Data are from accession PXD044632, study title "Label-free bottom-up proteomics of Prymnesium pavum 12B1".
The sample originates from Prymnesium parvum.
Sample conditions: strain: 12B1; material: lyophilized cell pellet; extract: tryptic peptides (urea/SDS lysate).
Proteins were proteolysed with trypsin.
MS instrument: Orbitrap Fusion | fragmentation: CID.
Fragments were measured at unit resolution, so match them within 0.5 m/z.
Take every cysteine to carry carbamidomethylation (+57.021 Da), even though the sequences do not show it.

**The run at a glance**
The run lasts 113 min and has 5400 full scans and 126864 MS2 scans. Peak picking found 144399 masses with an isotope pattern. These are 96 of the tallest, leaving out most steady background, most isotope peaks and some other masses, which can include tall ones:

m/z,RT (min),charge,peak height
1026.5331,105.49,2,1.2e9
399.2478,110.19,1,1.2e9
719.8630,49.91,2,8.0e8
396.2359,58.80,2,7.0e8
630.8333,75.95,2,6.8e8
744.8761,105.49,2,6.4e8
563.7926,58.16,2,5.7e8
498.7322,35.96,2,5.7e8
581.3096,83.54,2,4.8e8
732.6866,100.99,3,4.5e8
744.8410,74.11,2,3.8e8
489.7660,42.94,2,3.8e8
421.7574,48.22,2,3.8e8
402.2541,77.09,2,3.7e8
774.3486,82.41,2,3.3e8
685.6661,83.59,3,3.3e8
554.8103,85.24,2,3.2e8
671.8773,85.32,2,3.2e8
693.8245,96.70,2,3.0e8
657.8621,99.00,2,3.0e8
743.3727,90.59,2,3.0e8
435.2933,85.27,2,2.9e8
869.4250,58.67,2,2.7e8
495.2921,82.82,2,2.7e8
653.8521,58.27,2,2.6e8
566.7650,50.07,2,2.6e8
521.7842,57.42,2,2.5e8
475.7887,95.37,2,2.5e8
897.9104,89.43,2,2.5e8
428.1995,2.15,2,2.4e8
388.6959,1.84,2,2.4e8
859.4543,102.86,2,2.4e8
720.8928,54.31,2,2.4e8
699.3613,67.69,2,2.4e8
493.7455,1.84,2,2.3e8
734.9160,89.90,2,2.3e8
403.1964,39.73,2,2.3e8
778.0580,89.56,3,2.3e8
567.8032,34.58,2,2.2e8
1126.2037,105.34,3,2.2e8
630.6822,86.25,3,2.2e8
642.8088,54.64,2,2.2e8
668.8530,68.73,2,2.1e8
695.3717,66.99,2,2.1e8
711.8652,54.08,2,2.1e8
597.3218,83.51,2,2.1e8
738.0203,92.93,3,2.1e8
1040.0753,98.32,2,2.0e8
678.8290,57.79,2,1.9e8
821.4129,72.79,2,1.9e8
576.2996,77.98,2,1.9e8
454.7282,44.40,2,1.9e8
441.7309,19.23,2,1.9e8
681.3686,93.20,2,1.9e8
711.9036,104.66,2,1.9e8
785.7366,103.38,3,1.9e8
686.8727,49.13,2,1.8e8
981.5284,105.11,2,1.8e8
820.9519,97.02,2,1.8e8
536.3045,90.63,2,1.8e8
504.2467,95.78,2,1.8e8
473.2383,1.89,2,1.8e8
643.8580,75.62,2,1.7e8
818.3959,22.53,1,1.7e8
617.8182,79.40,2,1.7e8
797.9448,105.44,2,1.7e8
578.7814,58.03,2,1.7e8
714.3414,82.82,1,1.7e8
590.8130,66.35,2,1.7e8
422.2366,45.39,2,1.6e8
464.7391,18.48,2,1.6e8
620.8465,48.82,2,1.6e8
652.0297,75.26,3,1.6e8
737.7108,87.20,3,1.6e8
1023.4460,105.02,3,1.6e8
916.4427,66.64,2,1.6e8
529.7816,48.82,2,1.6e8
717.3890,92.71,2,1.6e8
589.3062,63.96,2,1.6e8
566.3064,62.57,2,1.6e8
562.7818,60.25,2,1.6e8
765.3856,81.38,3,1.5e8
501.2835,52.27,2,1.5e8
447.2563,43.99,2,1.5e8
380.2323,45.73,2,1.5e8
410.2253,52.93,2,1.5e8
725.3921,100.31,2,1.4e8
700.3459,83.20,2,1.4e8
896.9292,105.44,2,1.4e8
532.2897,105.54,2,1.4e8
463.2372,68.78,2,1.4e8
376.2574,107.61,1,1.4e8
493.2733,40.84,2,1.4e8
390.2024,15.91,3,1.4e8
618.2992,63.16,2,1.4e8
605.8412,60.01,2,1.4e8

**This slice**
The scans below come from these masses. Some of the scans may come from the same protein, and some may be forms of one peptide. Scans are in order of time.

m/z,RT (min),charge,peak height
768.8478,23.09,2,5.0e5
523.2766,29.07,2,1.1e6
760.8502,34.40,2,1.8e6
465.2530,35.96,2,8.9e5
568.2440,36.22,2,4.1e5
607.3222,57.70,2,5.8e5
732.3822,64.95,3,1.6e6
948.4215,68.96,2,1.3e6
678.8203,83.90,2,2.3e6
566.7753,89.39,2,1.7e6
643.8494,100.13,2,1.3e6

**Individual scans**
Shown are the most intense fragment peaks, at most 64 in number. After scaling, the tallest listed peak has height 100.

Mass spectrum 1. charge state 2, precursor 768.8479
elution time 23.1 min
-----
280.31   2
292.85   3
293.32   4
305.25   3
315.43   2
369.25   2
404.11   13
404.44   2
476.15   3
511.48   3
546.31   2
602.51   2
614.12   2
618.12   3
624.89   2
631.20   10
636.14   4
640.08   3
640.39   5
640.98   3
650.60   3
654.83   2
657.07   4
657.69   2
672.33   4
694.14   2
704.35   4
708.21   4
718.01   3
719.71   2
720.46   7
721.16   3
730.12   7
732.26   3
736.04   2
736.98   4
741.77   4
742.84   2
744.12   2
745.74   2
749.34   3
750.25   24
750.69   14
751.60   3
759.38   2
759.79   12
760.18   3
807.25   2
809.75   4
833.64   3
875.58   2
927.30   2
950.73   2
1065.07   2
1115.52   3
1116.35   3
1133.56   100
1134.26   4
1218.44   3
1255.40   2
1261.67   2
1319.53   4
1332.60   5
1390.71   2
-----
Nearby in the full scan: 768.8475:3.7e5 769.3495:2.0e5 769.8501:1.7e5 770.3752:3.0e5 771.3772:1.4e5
Peak assignments: 404.11 [b4] | 546.31 [y5] | 631.20 [y12++] | 720.46 [y7] | 759.79 [precursor-H2O++] | 1115.52 [y11-H2O] | 1133.56 [y11] | 1218.44 [b12] | 1261.67 [y12] | 1319.53 [b13] | 1332.60 [y13] | 1390.71 [b14]
Proposed peptide: GM[+15.9949]AQPDNSSSNLTAK
Certainty: 99%
From: cGMP-dependent protein kinase (AB1Y20_004372, A0AB34IWC7)

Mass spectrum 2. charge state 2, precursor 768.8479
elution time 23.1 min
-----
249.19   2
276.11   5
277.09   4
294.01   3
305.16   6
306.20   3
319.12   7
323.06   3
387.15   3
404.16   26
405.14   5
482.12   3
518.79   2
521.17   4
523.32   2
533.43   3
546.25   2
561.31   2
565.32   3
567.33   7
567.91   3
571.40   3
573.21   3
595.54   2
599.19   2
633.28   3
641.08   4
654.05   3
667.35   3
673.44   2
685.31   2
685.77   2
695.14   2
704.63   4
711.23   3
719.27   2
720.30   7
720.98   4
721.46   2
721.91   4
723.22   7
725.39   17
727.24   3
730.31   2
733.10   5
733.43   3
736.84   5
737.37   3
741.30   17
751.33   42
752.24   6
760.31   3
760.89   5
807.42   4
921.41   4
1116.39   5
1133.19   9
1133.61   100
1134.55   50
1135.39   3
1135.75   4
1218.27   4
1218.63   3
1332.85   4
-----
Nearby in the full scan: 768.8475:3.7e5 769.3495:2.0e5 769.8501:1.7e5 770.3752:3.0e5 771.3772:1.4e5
The same precursor as scan 1 and at about the same time. Shared peaks include scan 1's b4, b12, y5, y7 and y11.
Peak assignments: 276.11 [b3] | 319.12 [y3] | 387.15 [b4-NH3] | 404.16 [b4] | 405.14 [b4 iso1] | 546.25 [y5] | 599.19 [b6-NH3] | 633.28 [y6] | 720.30 [y7] | 730.31 [b7] | 807.42 [y8] | 921.41 [y9] | 1116.39 [y11-NH3] | 1133.61 [y11] | 1134.55 [y11 iso1] | 1218.63 [b12]
Proposed peptide: GM[+15.9949]AQPDNSSSNLTAK
Certainty: 99%
From: cGMP-dependent protein kinase (AB1Y20_004372, A0AB34IWC7)

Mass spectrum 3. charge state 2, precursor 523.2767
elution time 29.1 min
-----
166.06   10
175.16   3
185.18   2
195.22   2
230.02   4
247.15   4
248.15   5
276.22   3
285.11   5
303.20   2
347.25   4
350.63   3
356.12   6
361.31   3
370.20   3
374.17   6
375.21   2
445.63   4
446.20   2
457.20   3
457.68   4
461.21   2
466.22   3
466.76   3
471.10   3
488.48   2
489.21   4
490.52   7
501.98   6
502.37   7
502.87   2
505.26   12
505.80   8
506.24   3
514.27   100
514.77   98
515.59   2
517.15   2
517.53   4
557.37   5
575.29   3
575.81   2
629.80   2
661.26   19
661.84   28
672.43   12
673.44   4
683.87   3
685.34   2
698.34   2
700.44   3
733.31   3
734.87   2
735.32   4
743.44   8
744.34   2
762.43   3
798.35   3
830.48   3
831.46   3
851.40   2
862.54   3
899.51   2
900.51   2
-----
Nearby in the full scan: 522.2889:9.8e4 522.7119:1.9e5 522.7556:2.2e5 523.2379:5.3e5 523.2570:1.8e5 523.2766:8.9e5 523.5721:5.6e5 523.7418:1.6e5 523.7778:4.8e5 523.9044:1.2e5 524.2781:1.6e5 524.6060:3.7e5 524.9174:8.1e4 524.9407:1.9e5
Peak assignments: 248.15 [y2] | 285.11 [b4-H2O] | 303.20 [b4] | 356.12 [b5-H2O] | 361.31 [y3] | 374.17 [b5] | 375.21 [b5 iso1] | 471.10 [b6-H2O] | 489.21 [b6] | 514.27 [precursor-H2O++] | 557.37 [y5] | 672.43 [y6] | 673.44 [y6 iso1] | 685.34 [b8] | 743.44 [y7] | 744.34 [y7 iso1] | 798.35 [b9] | 830.48 [y8] | 899.51 [b10] | 900.51 [b10 iso1]
Proposed peptide: GGTSADPVLTK
Certainty: 99%
From: PH domain-containing protein (AB1Y20_013405, A0AB34IIZ9)

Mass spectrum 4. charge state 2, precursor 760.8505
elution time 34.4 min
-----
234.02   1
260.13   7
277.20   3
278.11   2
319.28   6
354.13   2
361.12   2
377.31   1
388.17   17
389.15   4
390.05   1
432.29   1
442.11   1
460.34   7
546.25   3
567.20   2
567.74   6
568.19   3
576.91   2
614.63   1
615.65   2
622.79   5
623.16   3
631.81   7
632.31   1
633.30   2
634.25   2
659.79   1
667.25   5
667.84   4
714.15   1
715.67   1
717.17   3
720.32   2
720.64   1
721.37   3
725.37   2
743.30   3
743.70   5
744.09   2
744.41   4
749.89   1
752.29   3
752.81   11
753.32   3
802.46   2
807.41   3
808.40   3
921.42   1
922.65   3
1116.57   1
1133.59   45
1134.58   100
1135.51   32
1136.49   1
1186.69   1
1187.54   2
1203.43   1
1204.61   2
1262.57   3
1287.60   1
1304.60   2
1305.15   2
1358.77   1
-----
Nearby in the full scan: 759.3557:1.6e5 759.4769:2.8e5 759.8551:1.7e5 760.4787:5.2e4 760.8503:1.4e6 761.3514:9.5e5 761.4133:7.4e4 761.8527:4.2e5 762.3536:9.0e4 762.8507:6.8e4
Against scan 1, the neutral mass is about 15.99 Da lighter. Recurring here: that scan's y5, y7 and y11. Shifted by that mass: scan 1's b4 to 388.17.
Peak assignments: 260.13 [b3] | 319.28 [y3] | 388.17 [b4] | 389.15 [b4 iso1] | 432.29 [y4] | 546.25 [y5] | 720.32 [y7] | 752.81 [precursor-NH3++] | 807.41 [y8] | 1133.59 [y11]
Proposed peptide: GMAQPDNSSSNLTAK
Certainty: 99%
From: cGMP-dependent protein kinase (AB1Y20_004372, A0AB34IWC7)

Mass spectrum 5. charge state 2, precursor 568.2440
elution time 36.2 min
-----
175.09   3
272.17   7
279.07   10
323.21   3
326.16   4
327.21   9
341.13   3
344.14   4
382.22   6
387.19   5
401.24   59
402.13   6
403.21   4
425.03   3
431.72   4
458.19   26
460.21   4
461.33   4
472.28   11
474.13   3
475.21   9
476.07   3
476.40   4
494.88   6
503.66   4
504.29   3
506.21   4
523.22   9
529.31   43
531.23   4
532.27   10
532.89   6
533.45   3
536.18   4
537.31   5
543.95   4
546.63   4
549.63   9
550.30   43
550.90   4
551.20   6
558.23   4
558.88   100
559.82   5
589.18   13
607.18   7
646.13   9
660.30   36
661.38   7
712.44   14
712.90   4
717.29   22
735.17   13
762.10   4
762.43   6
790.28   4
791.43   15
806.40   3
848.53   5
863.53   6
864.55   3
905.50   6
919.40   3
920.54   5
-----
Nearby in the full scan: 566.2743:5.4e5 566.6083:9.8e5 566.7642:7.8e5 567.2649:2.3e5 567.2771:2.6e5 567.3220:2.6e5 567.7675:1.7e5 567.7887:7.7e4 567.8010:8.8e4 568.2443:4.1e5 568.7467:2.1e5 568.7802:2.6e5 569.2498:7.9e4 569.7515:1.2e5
Peak assignments: 175.09 [y1] | 327.21 [b4-H2O] | 401.24 [y3] | 402.13 [y3 iso1] | 458.19 [b5-H2O] | 460.21 [y9++] | 472.28 [y4] | 529.31 [y5] | 558.88 [precursor-H2O++] | 589.18 [b6-H2O] | 607.18 [b6] | 660.30 [y6] | 661.38 [y6 iso1] | 717.29 [b8-H2O] | 735.17 [b8] | 791.43 [y7] | 919.40 [y9]
Proposed peptide: ESAGMMGAPER
Certainty: 99%
From: MIF4G domain-containing protein (AB1Y20_003917, A0AB34J936)

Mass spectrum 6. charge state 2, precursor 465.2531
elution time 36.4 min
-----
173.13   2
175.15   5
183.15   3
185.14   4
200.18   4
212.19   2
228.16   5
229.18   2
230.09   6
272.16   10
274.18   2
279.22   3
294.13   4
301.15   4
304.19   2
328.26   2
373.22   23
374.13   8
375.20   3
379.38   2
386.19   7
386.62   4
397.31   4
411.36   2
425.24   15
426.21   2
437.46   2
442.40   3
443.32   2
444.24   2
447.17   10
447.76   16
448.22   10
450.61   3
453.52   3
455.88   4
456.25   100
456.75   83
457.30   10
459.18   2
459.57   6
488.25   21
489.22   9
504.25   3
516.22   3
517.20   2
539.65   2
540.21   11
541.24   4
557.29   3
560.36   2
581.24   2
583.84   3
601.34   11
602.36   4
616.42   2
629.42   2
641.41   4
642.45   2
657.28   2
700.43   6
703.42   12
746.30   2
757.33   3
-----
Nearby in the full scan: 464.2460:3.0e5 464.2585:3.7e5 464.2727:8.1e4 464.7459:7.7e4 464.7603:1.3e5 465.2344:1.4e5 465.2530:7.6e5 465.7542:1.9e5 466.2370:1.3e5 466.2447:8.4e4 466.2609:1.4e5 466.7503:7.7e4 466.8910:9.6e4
Peak assignments: 175.15 [y1] | 230.09 [b2] | 272.16 [y2] | 373.22 [y3] | 374.13 [y3 iso1] | 425.24 [b4-NH3] | 426.21 [b4-NH3 iso1] | 442.40 [b4] | 456.25 [precursor-H2O++] | 488.25 [y4] | 489.22 [y4 iso1] | 540.21 [b5-NH3] | 541.24 [b5-NH3 iso1] | 557.29 [b5] | 601.34 [y5] | 602.36 [y5 iso1] | 641.41 [b6-NH3] | 642.45 [b6-NH3 iso1] | 700.43 [y6]
Proposed peptide: QTVLDTPR
Certainty: 99%
From: PH domain-containing protein (AB1Y20_013405, A0AB34IIZ9)

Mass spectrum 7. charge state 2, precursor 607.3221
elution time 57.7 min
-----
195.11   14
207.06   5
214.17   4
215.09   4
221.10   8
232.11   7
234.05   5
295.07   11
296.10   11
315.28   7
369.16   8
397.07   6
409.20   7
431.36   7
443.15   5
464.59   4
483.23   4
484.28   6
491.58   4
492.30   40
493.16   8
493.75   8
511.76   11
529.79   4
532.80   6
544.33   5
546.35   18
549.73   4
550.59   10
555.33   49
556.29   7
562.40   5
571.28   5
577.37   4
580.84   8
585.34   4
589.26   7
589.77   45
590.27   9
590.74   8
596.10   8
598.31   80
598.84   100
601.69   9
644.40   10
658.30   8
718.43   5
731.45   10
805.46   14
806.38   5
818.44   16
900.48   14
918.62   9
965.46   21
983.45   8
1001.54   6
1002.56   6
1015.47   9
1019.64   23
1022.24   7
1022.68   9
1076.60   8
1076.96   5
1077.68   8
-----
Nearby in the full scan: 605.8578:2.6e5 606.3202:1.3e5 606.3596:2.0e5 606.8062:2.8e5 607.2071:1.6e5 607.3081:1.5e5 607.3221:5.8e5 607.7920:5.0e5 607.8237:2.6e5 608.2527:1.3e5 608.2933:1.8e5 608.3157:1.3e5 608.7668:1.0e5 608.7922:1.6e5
Peak assignments: 195.11 [b2] | 214.17 [y2-H2O] | 232.11 [y2] | 409.20 [b4] | 431.36 [y4] | 544.33 [y5] | 598.31 [precursor-H2O++] | 658.30 [y6] | 805.46 [y7] | 806.38 [y7 iso1] | 918.62 [y8] | 965.46 [b9-NH3] | 1001.54 [y9-H2O] | 1002.56 [y9-NH3] | 1019.64 [y9] | 1022.68 [b10-NH3] | 1076.60 [y10]
Proposed peptide: HGTLFNIAQGR
Certainty: 99%
From: cGMP-dependent protein kinase (AB1Y20_004372, A0AB34IWC7)

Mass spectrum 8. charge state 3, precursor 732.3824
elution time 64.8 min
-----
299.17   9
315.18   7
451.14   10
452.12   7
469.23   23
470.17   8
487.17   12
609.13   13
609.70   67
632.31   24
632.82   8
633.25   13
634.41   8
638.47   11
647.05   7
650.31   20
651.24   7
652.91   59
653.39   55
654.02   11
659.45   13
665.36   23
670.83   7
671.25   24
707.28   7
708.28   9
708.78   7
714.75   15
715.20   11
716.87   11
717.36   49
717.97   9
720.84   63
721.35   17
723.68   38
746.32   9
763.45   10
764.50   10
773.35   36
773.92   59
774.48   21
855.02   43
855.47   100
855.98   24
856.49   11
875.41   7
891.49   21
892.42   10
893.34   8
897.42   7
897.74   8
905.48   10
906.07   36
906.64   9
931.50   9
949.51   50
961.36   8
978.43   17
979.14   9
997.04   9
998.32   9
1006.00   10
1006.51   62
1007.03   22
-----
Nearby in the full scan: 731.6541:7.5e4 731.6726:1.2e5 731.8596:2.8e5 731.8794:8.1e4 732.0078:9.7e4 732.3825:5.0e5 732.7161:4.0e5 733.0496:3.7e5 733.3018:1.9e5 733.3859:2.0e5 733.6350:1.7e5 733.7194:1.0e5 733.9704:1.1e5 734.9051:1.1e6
Peak assignments: 299.17 [b3] | 315.18 [y3] | 469.23 [b5-H2O] | 487.17 [b5] | 609.70 [y12++] | 632.31 [b6-H2O] | 650.31 [b6 or b12++] | 652.91 [y13++] | 671.25 [y19+++] | 717.36 [y14++] | 746.32 [b7-NH3] | 763.45 [b7] | 773.92 [y15++] | 855.02 [y16++] | 875.41 [b17-H2O++] | 891.49 [b8] | 892.42 [b8 iso1] | 905.48 [y17++] | 961.36 [b9-NH3] | 978.43 [b9] | 1006.51 [y19++]
Proposed peptide: ALNSTYLQSPSHPVGQSLPAK
Certainty: 90%
From: cGMP-dependent protein kinase (AB1Y20_004372, A0AB34IWC7)

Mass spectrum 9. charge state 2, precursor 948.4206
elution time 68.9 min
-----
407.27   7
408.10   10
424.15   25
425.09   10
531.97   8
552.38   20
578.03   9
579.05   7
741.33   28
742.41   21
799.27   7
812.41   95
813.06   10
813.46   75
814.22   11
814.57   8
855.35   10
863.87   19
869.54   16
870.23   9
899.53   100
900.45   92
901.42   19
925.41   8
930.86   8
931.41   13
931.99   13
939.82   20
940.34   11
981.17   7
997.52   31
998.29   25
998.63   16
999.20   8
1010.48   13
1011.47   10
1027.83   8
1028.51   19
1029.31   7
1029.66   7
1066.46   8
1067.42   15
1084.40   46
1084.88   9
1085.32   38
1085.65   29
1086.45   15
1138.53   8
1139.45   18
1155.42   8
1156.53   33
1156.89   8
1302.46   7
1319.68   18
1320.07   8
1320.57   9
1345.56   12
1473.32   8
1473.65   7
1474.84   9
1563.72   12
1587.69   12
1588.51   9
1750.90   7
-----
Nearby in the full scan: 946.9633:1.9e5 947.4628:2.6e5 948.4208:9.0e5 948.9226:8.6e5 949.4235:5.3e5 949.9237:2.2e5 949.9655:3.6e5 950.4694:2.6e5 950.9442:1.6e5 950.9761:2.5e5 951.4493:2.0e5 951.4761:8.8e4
Peak assignments: 407.27 [y3-NH3] | 424.15 [y3] | 425.09 [y3 iso1] | 552.38 [y4] | 741.33 [b6] | 812.41 [y6] | 869.54 [b7] | 899.53 [y7] | 939.82 [precursor-H2O++] | 997.52 [b8] | 1010.48 [y8-NH3] | 1011.47 [y8-NH3 iso1] | 1066.46 [b9-H2O] | 1067.42 [b9-NH3] | 1084.40 [b9] | 1138.53 [y9-NH3] | 1155.42 [y9]
Proposed peptide: AVYDEYQQSPYQNYK
Certainty: 99%
From: cGMP-dependent protein kinase (AB1Y20_004372, A0AB34IWC7)

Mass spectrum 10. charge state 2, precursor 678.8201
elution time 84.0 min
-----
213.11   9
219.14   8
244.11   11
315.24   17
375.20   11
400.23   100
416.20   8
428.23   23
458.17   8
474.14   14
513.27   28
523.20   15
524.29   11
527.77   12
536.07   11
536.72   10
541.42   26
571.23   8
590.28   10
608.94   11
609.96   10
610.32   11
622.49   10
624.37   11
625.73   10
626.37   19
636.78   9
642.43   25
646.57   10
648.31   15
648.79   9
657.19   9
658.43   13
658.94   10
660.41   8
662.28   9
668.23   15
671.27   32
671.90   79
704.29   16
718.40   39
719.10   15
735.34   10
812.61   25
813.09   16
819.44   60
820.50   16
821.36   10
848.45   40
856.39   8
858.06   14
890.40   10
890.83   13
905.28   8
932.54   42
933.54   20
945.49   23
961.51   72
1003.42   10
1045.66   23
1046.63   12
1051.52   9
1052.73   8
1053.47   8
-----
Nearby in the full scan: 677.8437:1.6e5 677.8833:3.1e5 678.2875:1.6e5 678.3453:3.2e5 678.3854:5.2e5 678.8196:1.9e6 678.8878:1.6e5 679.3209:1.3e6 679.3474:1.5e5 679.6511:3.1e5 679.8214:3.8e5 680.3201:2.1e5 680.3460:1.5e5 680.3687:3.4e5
Peak assignments: nothing assigned
Proposed peptide: no confident match

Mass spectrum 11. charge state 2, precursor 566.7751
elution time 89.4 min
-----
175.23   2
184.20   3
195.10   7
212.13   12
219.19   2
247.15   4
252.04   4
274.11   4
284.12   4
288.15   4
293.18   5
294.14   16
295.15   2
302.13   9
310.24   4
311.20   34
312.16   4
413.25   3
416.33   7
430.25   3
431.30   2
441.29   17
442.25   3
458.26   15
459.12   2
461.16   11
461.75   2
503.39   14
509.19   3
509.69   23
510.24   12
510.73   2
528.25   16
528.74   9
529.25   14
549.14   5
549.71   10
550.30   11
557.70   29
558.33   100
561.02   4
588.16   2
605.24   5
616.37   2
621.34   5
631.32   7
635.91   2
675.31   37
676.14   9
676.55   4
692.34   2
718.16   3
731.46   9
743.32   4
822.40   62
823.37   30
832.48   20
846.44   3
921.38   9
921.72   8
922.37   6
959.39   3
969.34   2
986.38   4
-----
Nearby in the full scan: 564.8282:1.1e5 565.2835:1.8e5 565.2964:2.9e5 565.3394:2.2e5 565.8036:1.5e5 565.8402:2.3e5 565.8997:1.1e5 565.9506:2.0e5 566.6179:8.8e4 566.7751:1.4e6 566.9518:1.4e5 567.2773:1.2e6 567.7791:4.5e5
Peak assignments: 184.20 [a2] | 195.10 [b2-NH3] | 212.13 [b2] | 294.14 [b3-NH3] | 310.24 [y2] | 311.20 [b3] | 430.25 [a4] | 441.29 [y3] | 442.25 [y3 iso1] | 458.26 [b4] | 459.12 [b4 iso1] | 461.16 [y7++] | 509.69 [y8++] | 528.25 [y4] | 557.70 [precursor-H2O++] | 605.24 [b5] | 675.31 [y5] | 676.14 [y5 iso1] | 692.34 [b6] | 822.40 [y6] | 921.38 [y7] | 969.34 [b8-NH3] | 986.38 [b8]
Proposed peptide: NPVFFSMYK
Certainty: 99%
From: cGMP-dependent protein kinase (AB1Y20_004372, A0AB34IWC7)

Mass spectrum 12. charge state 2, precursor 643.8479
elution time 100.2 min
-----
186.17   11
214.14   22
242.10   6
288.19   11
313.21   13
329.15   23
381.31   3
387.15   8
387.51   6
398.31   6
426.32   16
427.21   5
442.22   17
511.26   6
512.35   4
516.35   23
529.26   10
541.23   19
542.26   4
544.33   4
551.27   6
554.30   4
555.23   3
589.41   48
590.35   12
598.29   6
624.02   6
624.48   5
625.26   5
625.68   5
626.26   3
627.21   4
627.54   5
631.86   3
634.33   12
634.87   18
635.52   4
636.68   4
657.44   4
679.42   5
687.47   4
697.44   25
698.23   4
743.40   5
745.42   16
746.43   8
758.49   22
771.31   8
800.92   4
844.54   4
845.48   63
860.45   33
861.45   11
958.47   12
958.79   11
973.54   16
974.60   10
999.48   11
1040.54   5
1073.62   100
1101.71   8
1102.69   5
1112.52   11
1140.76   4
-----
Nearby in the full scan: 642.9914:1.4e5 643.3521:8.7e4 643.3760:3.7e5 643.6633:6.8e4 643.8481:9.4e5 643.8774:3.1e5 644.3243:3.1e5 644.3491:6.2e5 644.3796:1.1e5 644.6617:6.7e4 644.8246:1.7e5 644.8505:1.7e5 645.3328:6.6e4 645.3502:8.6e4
Peak assignments: 186.17 [a2] | 214.14 [b2] | 288.19 [y2] | 329.15 [b3] | 387.15 [y3] | 442.22 [b4] | 511.26 [b5-H2O] | 516.35 [y4] | 529.26 [b5] | 624.48 [b6-H2O] | 634.87 [precursor-H2O++] | 743.40 [a7] | 758.49 [y6] | 771.31 [b7] | 845.48 [y7] | 958.47 [y8] | 999.48 [b9] | 1073.62 [y9] | 1112.52 [b10]
Proposed peptide: NVDLSLEEVLR
Certainty: 99%
From: cGMP-dependent protein kinase (AB1Y20_004372, A0AB34IWC7)

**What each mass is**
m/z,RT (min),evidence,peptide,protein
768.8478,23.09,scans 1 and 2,GM[+15.9949]AQPDNSSSNLTAK,cGMP-dependent protein kinase (A0AB34IWC7)
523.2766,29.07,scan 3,GGTSADPVLTK,PH domain-containing protein (A0AB34IIZ9)
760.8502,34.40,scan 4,GMAQPDNSSSNLTAK,cGMP-dependent protein kinase (A0AB34IWC7)
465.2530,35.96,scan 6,QTVLDTPR,PH domain-containing protein (A0AB34IIZ9)
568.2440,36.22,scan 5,ESAGMMGAPER,MIF4G domain-containing protein (A0AB34J936)
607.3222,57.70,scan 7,HGTLFNIAQGR,cGMP-dependent protein kinase (A0AB34IWC7)
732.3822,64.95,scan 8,ALNSTYLQSPSHPVGQSLPAK,cGMP-dependent protein kinase (A0AB34IWC7)
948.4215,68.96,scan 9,AVYDEYQQSPYQNYK,cGMP-dependent protein kinase (A0AB34IWC7)
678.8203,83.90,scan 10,unknown,-
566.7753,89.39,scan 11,NPVFFSMYK,cGMP-dependent protein kinase (A0AB34IWC7)
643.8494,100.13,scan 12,NVDLSLEEVLR,cGMP-dependent protein kinase (A0AB34IWC7)

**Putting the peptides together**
- Scans 1, 2, 4, 7, 8, 9, 11 and 12: 6 peptides of cGMP-dependent protein kinase (AB1Y20_004372, A0AB34IWC7). These scans cover residues 185-199, 375-385, 487-506, 544-564 and 950-964 of its 967 residues.
- Scans 3 and 6: 2 peptides of PH domain-containing protein (AB1Y20_013405, A0AB34IIZ9). These scans cover residues 8-18 and 190-197 of its 326 residues.